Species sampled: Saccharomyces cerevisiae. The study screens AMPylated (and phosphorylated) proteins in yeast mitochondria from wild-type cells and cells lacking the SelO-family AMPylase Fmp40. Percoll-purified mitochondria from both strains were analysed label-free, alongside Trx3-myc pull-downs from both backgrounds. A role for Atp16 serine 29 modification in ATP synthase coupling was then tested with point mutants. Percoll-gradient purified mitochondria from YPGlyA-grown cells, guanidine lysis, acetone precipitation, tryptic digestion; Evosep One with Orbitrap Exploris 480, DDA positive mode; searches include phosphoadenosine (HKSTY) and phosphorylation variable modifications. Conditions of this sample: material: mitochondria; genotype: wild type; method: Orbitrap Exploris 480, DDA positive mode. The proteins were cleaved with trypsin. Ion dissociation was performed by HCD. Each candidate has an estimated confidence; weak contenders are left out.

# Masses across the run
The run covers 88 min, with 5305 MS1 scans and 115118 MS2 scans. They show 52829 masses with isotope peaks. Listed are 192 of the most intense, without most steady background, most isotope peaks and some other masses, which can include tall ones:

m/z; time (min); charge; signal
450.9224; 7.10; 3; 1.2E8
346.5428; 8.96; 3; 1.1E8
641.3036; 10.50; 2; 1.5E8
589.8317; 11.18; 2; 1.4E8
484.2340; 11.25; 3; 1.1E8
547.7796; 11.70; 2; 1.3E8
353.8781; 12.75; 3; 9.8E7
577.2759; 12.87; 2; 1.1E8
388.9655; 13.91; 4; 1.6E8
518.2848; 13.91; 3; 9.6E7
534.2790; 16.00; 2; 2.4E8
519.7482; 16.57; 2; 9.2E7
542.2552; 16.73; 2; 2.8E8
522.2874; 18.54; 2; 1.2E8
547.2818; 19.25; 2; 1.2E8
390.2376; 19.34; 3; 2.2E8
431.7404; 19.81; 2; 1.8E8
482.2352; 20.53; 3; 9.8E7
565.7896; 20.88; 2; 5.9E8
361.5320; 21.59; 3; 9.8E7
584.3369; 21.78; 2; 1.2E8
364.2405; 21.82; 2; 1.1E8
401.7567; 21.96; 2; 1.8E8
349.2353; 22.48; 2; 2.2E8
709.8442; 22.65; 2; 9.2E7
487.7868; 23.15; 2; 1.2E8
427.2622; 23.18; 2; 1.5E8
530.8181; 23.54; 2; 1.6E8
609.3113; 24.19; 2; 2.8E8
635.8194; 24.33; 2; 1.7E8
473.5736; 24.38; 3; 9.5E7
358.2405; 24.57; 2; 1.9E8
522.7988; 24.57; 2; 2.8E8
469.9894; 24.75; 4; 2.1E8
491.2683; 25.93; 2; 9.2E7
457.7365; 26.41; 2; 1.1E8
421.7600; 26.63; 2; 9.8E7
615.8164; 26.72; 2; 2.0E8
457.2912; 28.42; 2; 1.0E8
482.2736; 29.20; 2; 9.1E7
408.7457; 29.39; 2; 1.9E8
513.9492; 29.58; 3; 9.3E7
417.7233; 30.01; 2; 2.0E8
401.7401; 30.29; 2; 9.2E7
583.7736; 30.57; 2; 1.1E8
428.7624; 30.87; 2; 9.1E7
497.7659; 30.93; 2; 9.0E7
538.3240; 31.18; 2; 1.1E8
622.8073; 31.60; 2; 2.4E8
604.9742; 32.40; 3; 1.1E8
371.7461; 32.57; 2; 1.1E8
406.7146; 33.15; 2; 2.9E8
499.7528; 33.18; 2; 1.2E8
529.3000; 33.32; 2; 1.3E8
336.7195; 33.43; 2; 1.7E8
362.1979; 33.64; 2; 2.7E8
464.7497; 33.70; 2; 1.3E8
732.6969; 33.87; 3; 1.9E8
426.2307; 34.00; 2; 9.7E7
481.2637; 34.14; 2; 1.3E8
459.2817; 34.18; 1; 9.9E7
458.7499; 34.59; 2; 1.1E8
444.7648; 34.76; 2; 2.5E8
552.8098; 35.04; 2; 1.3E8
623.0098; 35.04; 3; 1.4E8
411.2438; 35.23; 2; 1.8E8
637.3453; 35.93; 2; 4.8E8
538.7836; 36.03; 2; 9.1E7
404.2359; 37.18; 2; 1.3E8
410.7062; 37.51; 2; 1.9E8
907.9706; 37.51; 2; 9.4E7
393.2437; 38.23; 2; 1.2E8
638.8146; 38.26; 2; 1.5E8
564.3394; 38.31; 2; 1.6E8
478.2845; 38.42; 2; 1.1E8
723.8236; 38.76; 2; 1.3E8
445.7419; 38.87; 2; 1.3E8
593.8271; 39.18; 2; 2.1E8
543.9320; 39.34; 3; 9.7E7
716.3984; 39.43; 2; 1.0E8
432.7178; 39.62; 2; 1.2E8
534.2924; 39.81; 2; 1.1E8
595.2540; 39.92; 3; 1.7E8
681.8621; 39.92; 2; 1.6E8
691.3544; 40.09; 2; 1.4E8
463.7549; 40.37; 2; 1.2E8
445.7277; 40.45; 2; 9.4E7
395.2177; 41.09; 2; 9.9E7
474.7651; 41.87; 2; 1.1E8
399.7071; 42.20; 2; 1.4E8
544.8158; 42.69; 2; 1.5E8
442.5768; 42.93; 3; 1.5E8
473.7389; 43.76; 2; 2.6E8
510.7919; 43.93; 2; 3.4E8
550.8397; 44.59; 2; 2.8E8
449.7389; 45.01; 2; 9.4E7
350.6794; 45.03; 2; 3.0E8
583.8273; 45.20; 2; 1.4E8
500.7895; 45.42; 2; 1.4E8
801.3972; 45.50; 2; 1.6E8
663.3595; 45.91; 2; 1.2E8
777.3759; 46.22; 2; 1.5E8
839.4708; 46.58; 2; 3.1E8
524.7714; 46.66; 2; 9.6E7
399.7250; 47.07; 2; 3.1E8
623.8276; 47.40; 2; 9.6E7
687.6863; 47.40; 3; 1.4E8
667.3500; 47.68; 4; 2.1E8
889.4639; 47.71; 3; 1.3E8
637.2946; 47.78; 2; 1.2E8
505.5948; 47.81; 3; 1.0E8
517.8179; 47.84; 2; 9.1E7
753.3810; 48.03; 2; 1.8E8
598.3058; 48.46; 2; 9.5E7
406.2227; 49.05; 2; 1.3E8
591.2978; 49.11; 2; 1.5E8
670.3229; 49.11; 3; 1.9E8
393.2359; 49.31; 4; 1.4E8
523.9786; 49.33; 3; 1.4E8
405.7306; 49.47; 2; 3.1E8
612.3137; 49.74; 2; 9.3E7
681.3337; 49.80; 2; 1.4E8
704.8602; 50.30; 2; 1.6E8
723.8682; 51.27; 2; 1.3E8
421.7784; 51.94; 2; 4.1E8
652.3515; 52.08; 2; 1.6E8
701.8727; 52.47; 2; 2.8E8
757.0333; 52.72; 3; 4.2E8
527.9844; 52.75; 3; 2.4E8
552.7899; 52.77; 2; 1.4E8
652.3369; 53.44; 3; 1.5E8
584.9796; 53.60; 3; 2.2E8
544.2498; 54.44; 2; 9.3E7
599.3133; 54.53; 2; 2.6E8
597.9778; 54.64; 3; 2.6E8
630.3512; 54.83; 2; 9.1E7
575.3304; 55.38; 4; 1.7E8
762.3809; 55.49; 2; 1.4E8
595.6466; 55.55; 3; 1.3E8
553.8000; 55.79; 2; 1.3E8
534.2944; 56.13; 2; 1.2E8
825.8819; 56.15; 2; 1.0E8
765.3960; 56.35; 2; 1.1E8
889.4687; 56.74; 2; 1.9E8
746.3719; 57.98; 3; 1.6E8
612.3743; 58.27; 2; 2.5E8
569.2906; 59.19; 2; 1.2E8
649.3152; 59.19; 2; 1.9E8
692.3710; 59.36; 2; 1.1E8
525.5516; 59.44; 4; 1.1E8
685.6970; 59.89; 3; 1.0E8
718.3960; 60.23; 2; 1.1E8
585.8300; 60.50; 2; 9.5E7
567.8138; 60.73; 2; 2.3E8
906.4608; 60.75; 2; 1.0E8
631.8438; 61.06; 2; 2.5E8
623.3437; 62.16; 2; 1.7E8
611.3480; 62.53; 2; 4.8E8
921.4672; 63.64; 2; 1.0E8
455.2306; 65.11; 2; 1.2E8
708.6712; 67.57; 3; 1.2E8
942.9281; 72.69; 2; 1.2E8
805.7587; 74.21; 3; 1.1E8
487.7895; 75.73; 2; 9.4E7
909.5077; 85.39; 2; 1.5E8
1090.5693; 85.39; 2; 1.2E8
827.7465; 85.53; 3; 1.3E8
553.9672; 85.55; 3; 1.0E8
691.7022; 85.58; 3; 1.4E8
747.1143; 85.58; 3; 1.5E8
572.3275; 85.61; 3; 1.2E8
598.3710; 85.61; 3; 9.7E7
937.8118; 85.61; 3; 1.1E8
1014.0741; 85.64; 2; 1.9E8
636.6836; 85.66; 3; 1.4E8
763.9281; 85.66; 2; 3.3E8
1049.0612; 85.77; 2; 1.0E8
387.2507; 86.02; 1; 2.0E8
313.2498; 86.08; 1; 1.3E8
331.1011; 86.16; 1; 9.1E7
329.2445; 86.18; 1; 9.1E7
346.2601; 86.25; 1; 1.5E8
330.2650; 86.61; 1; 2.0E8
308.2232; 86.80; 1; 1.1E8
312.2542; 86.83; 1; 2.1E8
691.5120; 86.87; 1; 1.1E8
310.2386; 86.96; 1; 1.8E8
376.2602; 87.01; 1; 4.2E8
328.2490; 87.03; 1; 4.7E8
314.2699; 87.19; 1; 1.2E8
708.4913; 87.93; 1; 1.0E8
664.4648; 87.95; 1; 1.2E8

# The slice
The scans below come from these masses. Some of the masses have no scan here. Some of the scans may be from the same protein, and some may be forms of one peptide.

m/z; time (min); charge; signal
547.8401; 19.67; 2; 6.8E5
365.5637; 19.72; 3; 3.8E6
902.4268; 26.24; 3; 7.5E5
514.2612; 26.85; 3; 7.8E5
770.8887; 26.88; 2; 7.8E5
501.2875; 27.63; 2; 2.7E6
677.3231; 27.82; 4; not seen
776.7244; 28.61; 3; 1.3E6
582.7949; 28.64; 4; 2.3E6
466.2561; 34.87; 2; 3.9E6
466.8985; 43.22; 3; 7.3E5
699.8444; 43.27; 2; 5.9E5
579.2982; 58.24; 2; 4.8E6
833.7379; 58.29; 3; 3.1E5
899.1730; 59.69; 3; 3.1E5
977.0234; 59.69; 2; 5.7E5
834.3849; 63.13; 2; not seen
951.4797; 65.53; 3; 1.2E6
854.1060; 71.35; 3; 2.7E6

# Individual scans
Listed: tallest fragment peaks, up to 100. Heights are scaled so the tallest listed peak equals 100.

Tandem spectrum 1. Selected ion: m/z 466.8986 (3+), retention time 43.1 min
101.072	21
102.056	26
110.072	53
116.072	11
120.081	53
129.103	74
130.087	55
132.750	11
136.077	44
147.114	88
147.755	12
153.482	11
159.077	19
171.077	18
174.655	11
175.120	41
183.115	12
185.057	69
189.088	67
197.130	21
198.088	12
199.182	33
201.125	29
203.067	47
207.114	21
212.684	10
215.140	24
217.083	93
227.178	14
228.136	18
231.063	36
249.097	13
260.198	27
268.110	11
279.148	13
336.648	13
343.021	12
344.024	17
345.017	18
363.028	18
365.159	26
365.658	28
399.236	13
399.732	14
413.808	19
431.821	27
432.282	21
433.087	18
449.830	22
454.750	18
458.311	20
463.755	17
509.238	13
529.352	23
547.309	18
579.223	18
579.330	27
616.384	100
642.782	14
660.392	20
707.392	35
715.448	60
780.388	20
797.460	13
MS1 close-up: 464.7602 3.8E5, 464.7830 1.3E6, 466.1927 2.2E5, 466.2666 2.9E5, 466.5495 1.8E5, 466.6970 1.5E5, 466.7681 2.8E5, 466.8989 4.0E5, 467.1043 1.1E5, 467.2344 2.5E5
Identified fragments: immonium E 102.06, immonium H 110.07, y1-H2O 129.10, y1-NH3 130.09, y1 147.11, a2 203.07, b2 231.06, y2 260.20, y7++ 399.24, y4 432.28, y8-H2O++ 454.75, y8++ 463.76, internal-ELEH 509.24, y5 547.31, y6 660.39, y7 797.46
Best candidate: DDELEHLDTAIK, 99%

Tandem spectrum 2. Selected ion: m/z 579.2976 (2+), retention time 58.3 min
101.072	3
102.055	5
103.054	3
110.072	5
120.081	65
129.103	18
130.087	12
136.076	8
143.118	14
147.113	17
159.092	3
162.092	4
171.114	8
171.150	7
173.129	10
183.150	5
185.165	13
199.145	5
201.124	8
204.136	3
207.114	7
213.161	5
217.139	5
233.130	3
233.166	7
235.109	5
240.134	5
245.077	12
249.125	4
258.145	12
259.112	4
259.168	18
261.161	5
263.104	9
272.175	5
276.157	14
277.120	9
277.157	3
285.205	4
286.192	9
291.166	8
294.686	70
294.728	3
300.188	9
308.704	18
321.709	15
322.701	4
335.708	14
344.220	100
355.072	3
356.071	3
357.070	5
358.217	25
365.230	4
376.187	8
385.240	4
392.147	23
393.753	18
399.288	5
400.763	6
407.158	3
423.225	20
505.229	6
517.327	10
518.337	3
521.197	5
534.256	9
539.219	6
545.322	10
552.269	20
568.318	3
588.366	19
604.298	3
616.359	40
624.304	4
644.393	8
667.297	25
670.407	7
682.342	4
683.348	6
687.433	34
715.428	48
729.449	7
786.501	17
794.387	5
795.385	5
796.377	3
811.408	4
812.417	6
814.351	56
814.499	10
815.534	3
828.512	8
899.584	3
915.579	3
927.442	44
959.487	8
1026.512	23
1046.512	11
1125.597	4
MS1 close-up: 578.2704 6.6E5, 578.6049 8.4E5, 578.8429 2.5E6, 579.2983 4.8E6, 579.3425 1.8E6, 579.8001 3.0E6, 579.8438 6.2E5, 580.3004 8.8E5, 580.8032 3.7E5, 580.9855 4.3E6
Identified fragments: immonium Q 101.07, immonium F 120.08, y1-H2O 129.10, y1-NH3 130.09, immonium Y 136.08, y1 147.11, a2 173.13, b2 201.12, y2 204.14, y3 291.17, y6 682.34
Best candidate: LSFQDYLSGK, 90%

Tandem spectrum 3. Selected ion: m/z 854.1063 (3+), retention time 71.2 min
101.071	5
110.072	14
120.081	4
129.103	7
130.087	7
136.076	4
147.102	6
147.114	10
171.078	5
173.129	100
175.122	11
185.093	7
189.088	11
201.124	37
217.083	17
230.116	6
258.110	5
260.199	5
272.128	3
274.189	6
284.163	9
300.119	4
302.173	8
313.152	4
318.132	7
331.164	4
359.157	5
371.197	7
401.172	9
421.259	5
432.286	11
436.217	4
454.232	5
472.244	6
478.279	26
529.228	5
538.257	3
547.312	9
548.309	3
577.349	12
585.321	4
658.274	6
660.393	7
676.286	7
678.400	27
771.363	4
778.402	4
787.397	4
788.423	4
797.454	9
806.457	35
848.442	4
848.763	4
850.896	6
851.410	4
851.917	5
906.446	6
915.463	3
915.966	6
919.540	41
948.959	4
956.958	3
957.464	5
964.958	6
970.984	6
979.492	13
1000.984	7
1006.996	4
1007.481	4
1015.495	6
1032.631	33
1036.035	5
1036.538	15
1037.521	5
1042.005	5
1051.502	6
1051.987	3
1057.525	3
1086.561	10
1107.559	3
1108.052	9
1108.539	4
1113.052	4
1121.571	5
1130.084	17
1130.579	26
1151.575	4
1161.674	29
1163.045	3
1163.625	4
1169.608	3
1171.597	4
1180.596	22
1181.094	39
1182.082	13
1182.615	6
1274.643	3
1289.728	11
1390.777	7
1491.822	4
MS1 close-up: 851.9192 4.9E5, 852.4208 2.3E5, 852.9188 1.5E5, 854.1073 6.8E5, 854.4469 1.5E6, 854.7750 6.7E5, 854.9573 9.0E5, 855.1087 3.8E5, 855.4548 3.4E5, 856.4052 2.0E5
Compared with scan 1, the neutral mass is about 1161.62 Da heavier. The peaks in common include scan 1's y1, y2, y4, y5, y6 and y7.
Identified fragments: immonium Q 101.07, immonium H 110.07, immonium F 120.08, y1-H2O 129.10, y1-NH3 130.09, y1 147.11, a2 173.13, b2 201.12, y2 260.20, b3-H2O 284.16, b3 302.17, b4-H2O 371.20, y4 432.29, b5-H2O 472.24, y5 547.31, b6-H2O 585.32, y6 660.39, y20+++ 787.40, y7 797.45, precursor-NH3+++ 848.44, y15-H2O++ 906.45, y15++ 915.46, y15++ 13C 915.97, y16-NH3++ 970.98, y16++ 979.49, y17++ 1036.04, y18++ 1086.56, y19-NH3++ 1121.57, y19++ 1130.08, y19++ 13C 1130.58, y20-H2O++ 1171.60, y20++ 1180.60, y20++ 13C 1181.09
Best candidate: SLTSTIQQFRDDELEHLDTAIK, 99%
Looks chimeric with: SETTQELLQTVGFVR, charge 2, m/z 854.45; its peaks: y1 175.12, b2 217.08, y2 274.19, b3 318.13, y3 421.26, y4 478.28, y5 577.35, b6 676.29, y6 678.40, y7 806.46, y8 919.54, y9 1032.63, y10 1161.67, y11 1289.73, y12 1390.78, y13 1491.82

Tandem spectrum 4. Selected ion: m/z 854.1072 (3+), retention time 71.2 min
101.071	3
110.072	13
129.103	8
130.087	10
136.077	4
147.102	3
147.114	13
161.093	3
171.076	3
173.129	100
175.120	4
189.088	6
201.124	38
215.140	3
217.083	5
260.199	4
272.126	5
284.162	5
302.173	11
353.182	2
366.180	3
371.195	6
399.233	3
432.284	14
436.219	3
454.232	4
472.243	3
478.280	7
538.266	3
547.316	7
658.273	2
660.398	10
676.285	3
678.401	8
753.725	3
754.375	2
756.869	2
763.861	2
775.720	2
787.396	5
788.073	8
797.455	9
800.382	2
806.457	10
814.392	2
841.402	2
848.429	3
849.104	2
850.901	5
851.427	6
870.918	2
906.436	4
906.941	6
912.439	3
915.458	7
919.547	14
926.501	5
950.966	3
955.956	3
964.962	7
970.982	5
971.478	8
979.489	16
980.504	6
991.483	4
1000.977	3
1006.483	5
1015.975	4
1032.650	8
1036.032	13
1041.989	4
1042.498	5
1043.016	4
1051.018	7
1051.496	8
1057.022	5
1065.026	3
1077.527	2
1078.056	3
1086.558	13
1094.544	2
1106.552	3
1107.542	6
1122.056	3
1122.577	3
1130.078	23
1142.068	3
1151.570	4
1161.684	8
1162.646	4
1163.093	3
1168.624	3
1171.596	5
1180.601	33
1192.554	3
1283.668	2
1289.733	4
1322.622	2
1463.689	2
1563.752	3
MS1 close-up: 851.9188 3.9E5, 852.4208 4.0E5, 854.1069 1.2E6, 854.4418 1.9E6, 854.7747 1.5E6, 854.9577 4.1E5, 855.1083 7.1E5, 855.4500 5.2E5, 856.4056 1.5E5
The same precursor as scan 3 and at about the same time. Shared peaks include scan 3's y7, y15++, y16++, y17++, y18++, y19++, y20++ and y20+++.
Identified fragments: immonium Q 101.07, immonium H 110.07, y1-H2O 129.10, y1-NH3 130.09, y1 147.11, internal-TS-CO 161.09, internal-TS-H2O 171.08, a2 173.13, internal-TS 189.09, b2 201.12, internal-LT 215.14, y2 260.20, b3-H2O 284.16, b3 302.17, internal-HLD 366.18, b4-H2O 371.20, y7++ 399.23, y4 432.28, b5-H2O 472.24, y5 547.32, y6 660.40, y20+++ 787.40, y7 797.46, precursor-NH3+++ 848.43, y14++ 851.43, y15-NH3++ 906.94, y15++ 915.46, y8 926.50, b16++ 950.97, y16-NH3++ 970.98, y16-NH3++ 13C 971.48, y16++ 979.49, y17++ 1036.03, b18++ 1065.03, y18-NH3++ 1078.06, y18++ 1086.56, b19-H2O++ 1106.55, y19++ 1130.08, b20-H2O++ 1142.07, b10 1162.65, y10 1168.62, y20-H2O++ 1171.60, y20++ 1180.60, y11 1283.67
Best candidate: SLTSTIQQFRDDELEHLDTAIK, 99%
Looks chimeric with: SETTQELLQTVGFVR, charge 2, m/z 854.45; its peaks: y1 175.12, b2 217.08, y4 478.28, b6 676.29, y6 678.40, y7 806.46, y8 919.55, y11 1289.73

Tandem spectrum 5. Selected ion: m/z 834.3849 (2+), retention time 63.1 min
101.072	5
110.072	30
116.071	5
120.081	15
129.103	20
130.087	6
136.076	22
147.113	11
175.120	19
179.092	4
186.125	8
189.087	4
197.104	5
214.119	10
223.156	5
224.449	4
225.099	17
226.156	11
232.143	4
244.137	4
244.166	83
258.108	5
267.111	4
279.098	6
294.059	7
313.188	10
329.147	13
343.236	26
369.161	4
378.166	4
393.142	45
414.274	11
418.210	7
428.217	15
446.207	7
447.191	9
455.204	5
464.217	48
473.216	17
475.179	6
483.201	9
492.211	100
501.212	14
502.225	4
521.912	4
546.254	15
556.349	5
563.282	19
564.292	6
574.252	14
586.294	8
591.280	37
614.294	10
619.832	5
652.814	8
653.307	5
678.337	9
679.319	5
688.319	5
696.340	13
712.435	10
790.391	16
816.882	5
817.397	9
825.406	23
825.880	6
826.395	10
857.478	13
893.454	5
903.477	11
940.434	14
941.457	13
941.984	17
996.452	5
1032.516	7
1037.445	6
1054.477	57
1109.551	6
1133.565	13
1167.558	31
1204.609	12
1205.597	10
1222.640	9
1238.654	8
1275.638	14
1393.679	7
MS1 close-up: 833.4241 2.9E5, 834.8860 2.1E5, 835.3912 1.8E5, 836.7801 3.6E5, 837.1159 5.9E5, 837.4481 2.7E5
Identified fragments: immonium Q 101.07, immonium H 110.07, immonium F 120.08, y1 175.12, a4 473.22, b4-H2O 483.20, b4 501.21, y4 564.29, b5 614.29, y10++ 652.81, y5 678.34, y6 825.41, precursor-NH3++ 825.88, y7 940.43, y8-NH3 1037.45, y8 1054.48, y9 1167.56
Best candidate: FESHINDFNNQFR, 99%

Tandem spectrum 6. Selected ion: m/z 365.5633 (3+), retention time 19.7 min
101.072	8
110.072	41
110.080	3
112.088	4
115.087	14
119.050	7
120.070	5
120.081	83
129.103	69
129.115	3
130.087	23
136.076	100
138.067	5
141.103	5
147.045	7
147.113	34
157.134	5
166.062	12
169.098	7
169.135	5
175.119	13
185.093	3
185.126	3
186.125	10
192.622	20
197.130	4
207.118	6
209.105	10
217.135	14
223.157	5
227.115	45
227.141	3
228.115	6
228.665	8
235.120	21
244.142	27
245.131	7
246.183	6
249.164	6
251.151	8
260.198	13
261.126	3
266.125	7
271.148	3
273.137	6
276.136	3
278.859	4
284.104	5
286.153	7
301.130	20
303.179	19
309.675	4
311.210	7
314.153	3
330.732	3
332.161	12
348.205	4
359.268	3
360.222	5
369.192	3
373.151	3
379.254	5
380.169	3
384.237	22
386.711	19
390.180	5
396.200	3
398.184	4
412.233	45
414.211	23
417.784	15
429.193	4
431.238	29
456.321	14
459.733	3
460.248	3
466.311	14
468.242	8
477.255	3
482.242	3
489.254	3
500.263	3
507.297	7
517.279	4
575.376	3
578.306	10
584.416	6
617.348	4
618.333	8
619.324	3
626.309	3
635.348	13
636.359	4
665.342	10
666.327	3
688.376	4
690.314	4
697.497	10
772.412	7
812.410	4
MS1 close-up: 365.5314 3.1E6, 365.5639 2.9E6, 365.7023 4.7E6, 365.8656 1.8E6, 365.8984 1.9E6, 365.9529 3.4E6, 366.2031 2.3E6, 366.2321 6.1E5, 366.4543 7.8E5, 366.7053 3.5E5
Identified fragments: immonium H 110.07, y1-H2O 129.10, y1-NH3 130.09, immonium Y 136.08, y1 147.11, y4++ 228.67, y2 260.20, b2 261.13, y7+++ 278.86, y8+++ 311.21, internal-PHL 348.21, y3 359.27, b3 398.18, y7++ 417.78, y4 456.32, y8++ 466.31, y5 584.42, y6 697.50
Best candidate: YPHLKPVLK, 99%

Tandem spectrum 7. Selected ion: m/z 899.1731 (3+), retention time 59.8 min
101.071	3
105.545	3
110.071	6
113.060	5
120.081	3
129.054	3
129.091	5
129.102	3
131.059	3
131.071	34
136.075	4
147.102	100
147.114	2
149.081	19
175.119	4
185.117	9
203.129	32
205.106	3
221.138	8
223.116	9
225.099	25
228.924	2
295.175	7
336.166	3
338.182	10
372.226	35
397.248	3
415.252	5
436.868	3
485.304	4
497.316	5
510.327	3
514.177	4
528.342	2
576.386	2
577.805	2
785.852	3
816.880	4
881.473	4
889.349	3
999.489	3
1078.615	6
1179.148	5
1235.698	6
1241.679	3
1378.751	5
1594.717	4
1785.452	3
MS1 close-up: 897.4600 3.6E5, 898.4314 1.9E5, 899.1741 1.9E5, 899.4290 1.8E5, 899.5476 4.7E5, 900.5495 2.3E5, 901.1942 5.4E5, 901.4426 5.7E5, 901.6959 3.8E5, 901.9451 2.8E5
Identified fragments: immonium Q 101.07, immonium H 110.07, immonium F 120.08, y1-H2O 129.10, y1 147.11, b2 225.10, b3 338.18, y4 497.32, y19++ 1078.62, y22++ 1179.15, y23++ 1235.70, y10 1241.68, y11 1378.75
Best candidate: SHLGGSPGILINAVHLQNEFIPRPK as its M+1 isotope, 90%

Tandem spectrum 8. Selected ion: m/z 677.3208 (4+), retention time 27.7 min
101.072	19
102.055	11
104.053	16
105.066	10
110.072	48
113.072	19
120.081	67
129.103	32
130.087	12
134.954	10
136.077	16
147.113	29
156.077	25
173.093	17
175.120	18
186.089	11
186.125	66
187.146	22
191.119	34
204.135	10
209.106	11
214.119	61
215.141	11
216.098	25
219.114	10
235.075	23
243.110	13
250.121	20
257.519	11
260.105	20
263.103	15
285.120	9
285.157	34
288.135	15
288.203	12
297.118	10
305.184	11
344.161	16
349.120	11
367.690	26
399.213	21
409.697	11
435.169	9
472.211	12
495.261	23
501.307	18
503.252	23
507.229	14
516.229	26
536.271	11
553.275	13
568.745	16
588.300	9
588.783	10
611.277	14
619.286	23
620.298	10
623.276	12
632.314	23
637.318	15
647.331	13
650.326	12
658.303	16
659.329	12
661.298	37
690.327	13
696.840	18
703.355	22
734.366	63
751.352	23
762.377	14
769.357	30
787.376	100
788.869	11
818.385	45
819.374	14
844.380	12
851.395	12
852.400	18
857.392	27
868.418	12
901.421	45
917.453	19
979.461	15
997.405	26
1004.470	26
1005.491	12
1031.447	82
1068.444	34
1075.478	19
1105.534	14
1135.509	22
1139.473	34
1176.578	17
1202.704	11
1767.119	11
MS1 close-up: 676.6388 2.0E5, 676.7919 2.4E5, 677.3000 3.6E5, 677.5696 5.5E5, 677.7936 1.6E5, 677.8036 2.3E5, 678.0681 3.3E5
Identified fragments: immonium Q 101.07, immonium E 102.06, immonium H 110.07, immonium F 120.08, y1-H2O 129.10, y1-NH3 130.09, immonium Y 136.08, y1 147.11, internal-VNA 285.16, y7++ 409.70, y4 495.26, b10-H2O++ 507.23, b10++ 516.23, y10++ 553.28, y11++ 588.78, b6 611.28, y5 632.31, b13++ 658.30, y6 703.36, b8-H2O 751.35, b8 769.36, y15++ 788.87, y7 818.39, y8 917.45, y9 1004.47, b10 1031.45, y10 1105.53, y11 1176.58
Best candidate: STVHGEGTFDVNASQATSVN[+0.9840]AHYANK, 99%

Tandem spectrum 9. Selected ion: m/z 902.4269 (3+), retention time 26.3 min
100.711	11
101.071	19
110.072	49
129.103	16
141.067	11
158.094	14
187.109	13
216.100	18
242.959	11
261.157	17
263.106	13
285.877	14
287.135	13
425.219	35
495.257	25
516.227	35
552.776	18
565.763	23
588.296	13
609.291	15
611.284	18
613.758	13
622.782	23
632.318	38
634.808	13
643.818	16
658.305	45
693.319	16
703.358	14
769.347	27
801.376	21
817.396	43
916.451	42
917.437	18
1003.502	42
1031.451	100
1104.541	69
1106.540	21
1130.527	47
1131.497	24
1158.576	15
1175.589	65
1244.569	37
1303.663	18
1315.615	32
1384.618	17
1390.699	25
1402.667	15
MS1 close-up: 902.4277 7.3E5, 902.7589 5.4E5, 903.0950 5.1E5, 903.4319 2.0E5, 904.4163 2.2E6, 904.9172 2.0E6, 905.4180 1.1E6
Relative to scan 8, this peptide measures about 1.00 Da lighter. Recurring here: scan 8's b6, b8, b10, b10++, b13++, y4, y5 and y6. Moved by the same mass, divided by the ion's charge: that scan's y7 to 817.40, y8 to 916.45, y10 to 1104.54, y10++ to 552.78, y11 to 1175.59.
Identified fragments: immonium Q 101.07, immonium H 110.07, y1-H2O 129.10, internal-SV 187.11, internal-SQ 216.10, y2 261.16, internal-FD 263.11, internal-ASQ 287.14, b4 425.22, y4 495.26, b10++ 516.23, y10++ 552.78, b11++ 565.76, y11++ 588.30, b6 611.28, b12++ 622.78, y5 632.32, y12-NH3++ 643.82, b13++ 658.31, b14-NH3++ 693.32, y6 703.36, b8 769.35, b16++ 801.38, y7 817.40, y8 916.45, y9 1003.50, b10 1031.45, y10 1104.54, b11 1130.53, y11-NH3 1158.58, y11 1175.59, b12 1244.57, y12 1303.66, b13 1315.62, b14-H2O 1384.62, y13 1390.70
Best candidate: STVHGEGTFDVNASQATSVNAHYANK, 99%

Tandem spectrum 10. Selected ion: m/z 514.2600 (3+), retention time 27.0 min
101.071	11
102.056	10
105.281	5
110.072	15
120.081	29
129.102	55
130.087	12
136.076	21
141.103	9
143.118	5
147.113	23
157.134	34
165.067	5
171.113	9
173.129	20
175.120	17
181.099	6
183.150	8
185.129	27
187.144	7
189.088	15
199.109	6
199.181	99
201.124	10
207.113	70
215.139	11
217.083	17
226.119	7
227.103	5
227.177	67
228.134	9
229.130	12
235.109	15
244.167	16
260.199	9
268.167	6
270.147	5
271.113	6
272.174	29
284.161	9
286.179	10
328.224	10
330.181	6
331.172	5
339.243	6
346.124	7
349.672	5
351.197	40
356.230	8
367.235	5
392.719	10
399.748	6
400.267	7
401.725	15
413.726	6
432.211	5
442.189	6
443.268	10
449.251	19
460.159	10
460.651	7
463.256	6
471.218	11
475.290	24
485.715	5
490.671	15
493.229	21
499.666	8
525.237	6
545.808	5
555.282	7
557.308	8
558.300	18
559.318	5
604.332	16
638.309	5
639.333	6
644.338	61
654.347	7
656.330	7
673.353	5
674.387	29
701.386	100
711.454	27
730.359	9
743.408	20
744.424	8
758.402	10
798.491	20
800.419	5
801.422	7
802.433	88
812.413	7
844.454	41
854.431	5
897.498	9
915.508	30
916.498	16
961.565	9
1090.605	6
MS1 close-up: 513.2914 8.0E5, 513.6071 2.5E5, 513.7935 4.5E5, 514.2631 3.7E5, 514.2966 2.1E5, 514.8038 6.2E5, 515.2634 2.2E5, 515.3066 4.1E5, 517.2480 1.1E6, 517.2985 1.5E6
Identified fragments: immonium E 102.06, immonium F 120.08, immonium Y 136.08, y1 175.12, a2 207.11, b2 235.11, y2 272.17, y6++ 356.23, y7++ 399.75, y3 400.27, y9++ 545.81, y6 711.45, y7 798.49, y8 961.57, y9 1090.61
Best candidate: SFSEEYSPTIKPR, 99%

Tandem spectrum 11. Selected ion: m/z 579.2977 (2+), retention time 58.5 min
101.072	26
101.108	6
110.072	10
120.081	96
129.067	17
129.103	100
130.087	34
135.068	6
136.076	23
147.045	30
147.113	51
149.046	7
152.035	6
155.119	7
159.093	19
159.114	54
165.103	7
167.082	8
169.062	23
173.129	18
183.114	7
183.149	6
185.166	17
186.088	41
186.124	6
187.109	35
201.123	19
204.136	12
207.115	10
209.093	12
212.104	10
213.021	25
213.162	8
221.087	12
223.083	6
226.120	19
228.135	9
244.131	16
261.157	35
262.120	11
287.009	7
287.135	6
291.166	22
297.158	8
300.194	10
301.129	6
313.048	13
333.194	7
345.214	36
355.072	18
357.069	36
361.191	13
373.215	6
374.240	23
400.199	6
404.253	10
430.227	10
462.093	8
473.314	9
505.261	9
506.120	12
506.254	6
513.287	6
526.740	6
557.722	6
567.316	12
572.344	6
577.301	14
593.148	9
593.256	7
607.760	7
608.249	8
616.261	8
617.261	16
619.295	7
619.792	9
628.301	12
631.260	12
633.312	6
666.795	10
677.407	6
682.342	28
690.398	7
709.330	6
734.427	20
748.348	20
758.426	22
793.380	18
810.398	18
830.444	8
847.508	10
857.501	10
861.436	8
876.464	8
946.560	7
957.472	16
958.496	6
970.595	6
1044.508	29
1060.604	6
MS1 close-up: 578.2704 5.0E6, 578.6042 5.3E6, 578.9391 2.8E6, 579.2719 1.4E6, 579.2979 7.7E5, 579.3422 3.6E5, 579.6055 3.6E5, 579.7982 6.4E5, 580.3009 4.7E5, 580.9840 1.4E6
The same precursor as scan 2 and at about the same time. Recurring here: that scan's b2, y1, y2, y3 and y6.
Identified fragments: immonium Q 101.07, immonium K 101.11, immonium F 120.08, y1-H2O 129.10, y1-NH3 130.09, immonium Y 136.08, y1 147.11, a2 173.13, b2-H2O 183.11, y2-H2O 186.12, y2-NH3 187.11, b2 201.12, y2 204.14, y3 291.17, y4 404.25, y5 567.32, y6 682.34, y7-NH3 793.38, y7 810.40, y8 957.47, y9 1044.51
Best candidate: LSFQDYLSGK, 99%
Looks chimeric with: SVLVWNIPTK, charge 2, m/z 578.84; its peaks: b3 300.19, y3 345.21, y5 572.34, y6 758.43

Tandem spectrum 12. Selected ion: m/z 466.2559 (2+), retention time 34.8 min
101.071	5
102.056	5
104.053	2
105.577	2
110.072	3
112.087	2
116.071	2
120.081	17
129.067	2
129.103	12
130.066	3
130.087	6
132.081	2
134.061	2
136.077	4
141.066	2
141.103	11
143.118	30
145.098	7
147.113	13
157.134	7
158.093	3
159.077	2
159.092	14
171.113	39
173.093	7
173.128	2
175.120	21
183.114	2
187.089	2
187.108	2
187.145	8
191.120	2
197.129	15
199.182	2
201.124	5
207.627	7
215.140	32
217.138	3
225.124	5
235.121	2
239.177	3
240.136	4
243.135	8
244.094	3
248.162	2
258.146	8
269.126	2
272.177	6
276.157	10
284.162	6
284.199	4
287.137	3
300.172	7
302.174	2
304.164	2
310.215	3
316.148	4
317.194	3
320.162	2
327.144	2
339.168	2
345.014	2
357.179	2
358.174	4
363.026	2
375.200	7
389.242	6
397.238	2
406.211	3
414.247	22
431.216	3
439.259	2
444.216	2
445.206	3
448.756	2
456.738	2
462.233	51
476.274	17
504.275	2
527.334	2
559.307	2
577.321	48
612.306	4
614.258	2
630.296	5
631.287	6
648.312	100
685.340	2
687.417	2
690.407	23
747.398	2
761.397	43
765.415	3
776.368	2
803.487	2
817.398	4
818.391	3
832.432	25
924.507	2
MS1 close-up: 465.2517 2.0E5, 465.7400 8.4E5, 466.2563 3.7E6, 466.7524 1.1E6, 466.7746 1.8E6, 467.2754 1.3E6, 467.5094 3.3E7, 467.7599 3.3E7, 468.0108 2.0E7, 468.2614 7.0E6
Identified fragments: immonium E 102.06, immonium R-NH3 112.09, internal-SA-H2O 141.07, a2 143.12, y1-NH3 158.09, internal-SA 159.08, immonium W 159.09, b2 171.11, y1 175.12, internal-IW-CO 272.18, b3 284.20, y2-NH3 287.14, internal-IW 300.17, y2 304.16, y5-NH3++ 316.15, y3-NH3 358.17, y3 375.20, y4-NH3 445.21, y4 462.23, y5-H2O 630.30, y5-NH3 631.29, y5 648.31, y6 761.40, y7 832.43
Best candidate: VAIWSAER, 99%

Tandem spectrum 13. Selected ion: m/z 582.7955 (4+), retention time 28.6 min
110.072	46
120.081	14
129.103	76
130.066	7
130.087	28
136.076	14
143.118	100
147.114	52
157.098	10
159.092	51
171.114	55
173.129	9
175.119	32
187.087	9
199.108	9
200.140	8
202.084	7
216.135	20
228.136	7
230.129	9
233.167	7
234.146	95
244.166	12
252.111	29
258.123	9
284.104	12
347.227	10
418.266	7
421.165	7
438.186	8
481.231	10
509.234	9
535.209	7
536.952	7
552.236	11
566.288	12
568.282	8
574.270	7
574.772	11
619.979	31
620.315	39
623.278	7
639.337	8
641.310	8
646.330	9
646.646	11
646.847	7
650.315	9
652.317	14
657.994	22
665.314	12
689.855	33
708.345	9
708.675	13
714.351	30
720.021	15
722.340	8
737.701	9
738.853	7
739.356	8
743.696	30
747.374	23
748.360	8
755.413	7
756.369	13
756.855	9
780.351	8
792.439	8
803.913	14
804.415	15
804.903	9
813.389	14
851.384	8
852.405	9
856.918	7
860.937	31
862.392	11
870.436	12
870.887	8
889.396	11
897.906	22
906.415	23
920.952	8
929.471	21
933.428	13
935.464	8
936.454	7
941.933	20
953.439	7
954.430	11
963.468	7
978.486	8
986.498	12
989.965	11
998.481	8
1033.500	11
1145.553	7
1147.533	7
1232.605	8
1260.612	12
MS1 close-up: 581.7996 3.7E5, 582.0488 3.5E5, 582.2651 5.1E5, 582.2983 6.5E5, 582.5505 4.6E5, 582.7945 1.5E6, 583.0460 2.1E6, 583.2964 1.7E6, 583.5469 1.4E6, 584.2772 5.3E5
Identified fragments: immonium H 110.07, y1-H2O 129.10, y1-NH3 130.09, immonium Y 136.08, a2 143.12, y1 147.11, immonium W 159.09, b2 171.11, internal-NL-CO 200.14, y2-H2O 216.14, internal-NL 228.14, internal-AW-CO 230.13, y2 234.15, internal-NH 252.11, internal-AW 258.12, y3 347.23, y4 418.27, internal-WNH 438.19, internal-WNHN 552.24, b10-H2O++ 574.27, y16+++ 619.98, y16+++ 13C 620.32, y11++ 639.34, y17+++ 657.99, y12++ 689.86, y18+++ 720.02, b6 722.34, y13-NH3++ 738.85, y13-NH3++ 13C 739.36, y19+++ 743.70, y13++ 747.37, y7 792.44, y14++ 803.91, y14++ 13C 804.42, y15++ 860.94, y16-NH3++ 920.95, y16++ 929.47, b8-NH3 933.43, y17++ 986.50, b9-H2O 1033.50, b10-H2O 1147.53
Best candidate: VAWNHNLDTNTNRPYNAISK, 99%

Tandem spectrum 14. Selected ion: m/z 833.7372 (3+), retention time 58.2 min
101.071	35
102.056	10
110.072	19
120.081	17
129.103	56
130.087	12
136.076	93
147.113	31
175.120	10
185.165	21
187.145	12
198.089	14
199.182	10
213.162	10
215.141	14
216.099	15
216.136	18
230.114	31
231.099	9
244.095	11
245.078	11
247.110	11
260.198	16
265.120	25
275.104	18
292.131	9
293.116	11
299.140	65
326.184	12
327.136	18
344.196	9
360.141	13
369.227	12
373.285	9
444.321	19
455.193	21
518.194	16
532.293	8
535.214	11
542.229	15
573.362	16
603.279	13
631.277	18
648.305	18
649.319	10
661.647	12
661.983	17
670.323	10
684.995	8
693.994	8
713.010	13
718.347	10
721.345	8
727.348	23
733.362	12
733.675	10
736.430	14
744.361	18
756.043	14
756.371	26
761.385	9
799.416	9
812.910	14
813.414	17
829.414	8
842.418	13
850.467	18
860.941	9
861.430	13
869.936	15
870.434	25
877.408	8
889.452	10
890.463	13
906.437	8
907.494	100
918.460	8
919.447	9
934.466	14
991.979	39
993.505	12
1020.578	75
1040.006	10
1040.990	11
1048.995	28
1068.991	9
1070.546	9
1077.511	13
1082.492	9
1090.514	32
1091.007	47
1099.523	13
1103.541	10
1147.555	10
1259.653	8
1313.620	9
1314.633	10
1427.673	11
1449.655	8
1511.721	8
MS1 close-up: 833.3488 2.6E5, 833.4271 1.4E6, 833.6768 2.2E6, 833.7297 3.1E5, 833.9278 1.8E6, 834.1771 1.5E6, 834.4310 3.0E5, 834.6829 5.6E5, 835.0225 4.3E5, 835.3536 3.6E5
Identified fragments: immonium Q 101.07, immonium E 102.06, immonium H 110.07, immonium Y 136.08, a2 299.14, internal-QSK-H2O 326.18, b2 327.14, internal-QSK 344.20, b3 455.19, b4 542.23, b5 670.32, b12++ 756.37, y7 761.39, b13++ 812.91, b13++ 13C 813.41, b14-H2O++ 860.94, b14-NH3++ 861.43, b14++ 869.94, b14++ 13C 870.43, y16-H2O++ 906.44, b15++ 934.47, b16++ 991.98, b17-H2O++ 1040.01, b17++ 1049.00, b18-H2O++ 1090.51, b18-NH3++ 1091.01, b18++ 1099.52, y10 1103.54, b19-NH3++ 1147.56, b10 1259.65, b12 1511.72
Best candidate: YYQSKPLIEHHDINEDNTLLG, 90%

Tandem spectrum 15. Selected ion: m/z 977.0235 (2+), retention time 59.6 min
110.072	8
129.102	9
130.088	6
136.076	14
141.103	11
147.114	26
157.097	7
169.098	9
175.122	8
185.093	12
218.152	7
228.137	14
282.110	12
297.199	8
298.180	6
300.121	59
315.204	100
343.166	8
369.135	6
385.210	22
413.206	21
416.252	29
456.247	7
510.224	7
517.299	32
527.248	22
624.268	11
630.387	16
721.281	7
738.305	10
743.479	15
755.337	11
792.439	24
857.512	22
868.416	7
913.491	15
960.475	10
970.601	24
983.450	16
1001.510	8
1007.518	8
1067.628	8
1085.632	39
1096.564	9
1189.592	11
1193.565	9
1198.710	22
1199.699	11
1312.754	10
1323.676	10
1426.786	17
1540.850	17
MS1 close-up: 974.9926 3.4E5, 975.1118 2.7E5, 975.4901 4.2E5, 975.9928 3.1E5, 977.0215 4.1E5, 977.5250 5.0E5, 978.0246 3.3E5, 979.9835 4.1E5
Identified fragments: y1-H2O 129.10, y1-NH3 130.09, internal-PA-CO 141.10, y1 147.11, a2 157.10, internal-PA 169.10, b2 185.09, y2 218.15, internal-LN 228.14, b3-H2O 282.11, y3-NH3 298.18, b3 300.12, y3 315.20, internal-DLN 343.17, a4 385.21, b4 413.21, y4 416.25, internal-NLDL 456.25, b5-NH3 510.22, y5 517.30, b5 527.25, b6-NH3 624.27, y6 630.39, b7-NH3 738.31, y7 743.48, b7 755.34, y8 857.51, b8 868.42, y9 970.60, b9 983.45, y10-H2O 1067.63, y10 1085.63, b11-NH3 1193.57, y11 1198.71, y12 1312.75, b12 1323.68, y13 1426.79, y14 1540.85
Best candidate: PSDLNNNLDLNLITTPAK, 99%

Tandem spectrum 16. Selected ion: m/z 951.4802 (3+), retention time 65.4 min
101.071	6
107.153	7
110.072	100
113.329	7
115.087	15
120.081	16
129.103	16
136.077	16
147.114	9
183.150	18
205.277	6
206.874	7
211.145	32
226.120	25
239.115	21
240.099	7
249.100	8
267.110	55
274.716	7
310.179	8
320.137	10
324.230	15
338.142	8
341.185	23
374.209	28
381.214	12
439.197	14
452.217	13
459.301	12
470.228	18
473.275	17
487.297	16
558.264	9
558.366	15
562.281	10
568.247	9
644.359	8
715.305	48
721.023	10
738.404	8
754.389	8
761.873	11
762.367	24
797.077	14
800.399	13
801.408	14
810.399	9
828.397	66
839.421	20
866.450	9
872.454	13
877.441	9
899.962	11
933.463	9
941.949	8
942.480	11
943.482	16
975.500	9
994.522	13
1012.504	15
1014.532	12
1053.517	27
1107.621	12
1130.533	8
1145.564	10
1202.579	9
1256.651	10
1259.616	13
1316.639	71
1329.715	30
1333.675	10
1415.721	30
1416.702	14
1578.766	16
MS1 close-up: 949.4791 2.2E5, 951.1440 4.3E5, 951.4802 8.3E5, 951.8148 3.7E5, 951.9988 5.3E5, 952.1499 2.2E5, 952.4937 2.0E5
Identified fragments: immonium Q 101.07, y1-H2O 129.10, immonium Y 136.08, y1 147.11, y4 459.30, b9 942.48, b9 13C 943.48, y18++ 1012.50, b12-NH3 1316.64, b12 1333.68, b13-NH3 1415.72
Best candidate: KIAESLDANLYDVDSSNEGRSQQLAK as its M+1 isotope, 60%

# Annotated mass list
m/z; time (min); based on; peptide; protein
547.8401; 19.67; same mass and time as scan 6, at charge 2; YPHLKPVLK; CAT5
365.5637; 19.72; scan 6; YPHLKPVLK; CAT5
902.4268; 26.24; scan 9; STVHGEGTFDVNASQATSVNAHYANK; AIM17
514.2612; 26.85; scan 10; SFSEEYSPTIKPR; GEM1
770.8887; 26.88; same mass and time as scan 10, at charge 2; SFSEEYSPTIKPR; GEM1
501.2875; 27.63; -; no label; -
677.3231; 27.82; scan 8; STVHGEGTFDVNASQATSVN[+0.9840]AHYANK; AIM17
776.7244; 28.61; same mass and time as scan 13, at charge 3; VAWNHNLDTNTNRPYNAISK; AIM32
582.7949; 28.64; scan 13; VAWNHNLDTNTNRPYNAISK; AIM32
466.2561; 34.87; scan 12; VAIWSAER; CAT5
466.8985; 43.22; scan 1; DDELEHLDTAIK; CAT5
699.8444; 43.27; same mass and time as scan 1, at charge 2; DDELEHLDTAIK; CAT5
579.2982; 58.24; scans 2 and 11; LSFQDYLSGK; AIM32
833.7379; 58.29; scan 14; YYQSKPLIEHHDINEDNTLLG; AIM17
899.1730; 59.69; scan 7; SHLGGSPGILINAVHLQNEFIPRPK as its M+1 isotope; AIM32
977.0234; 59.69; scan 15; PSDLNNNLDLNLITTPAK; AIM17
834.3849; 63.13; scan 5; FESHINDFNNQFR; AIM17
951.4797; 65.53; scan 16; KIAESLDANLYDVDSSNEGRSQQLAK as its M+1 isotope (uncertain); VPH1, if the peptide is right
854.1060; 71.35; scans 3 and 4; SLTSTIQQFRDDELEHLDTAIK; CAT5

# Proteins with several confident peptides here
- Scans 1, 3, 4, 6 and 12: 4 peptides of 5-demethoxyubiquinone hydroxylase, mitochondrial (CAT5, P41735). These scans cover residues 81-89, 182-203 and 225-232 of its 233 residues.
- Scans 2, 7, 11 and 13: 3 peptides of Altered inheritance of mitochondria protein 32 (AIM32, Q04689). These scans cover residues 86-105, 108-132 and 173-182 of its 311 residues.
- Scans 5, 8, 9, 14 and 15: 4 peptides of Probable oxidoreductase AIM17 (AIM17, P23180). These scans cover residues 216-241, 317-337, 364-381 and 398-410 of its 465 residues.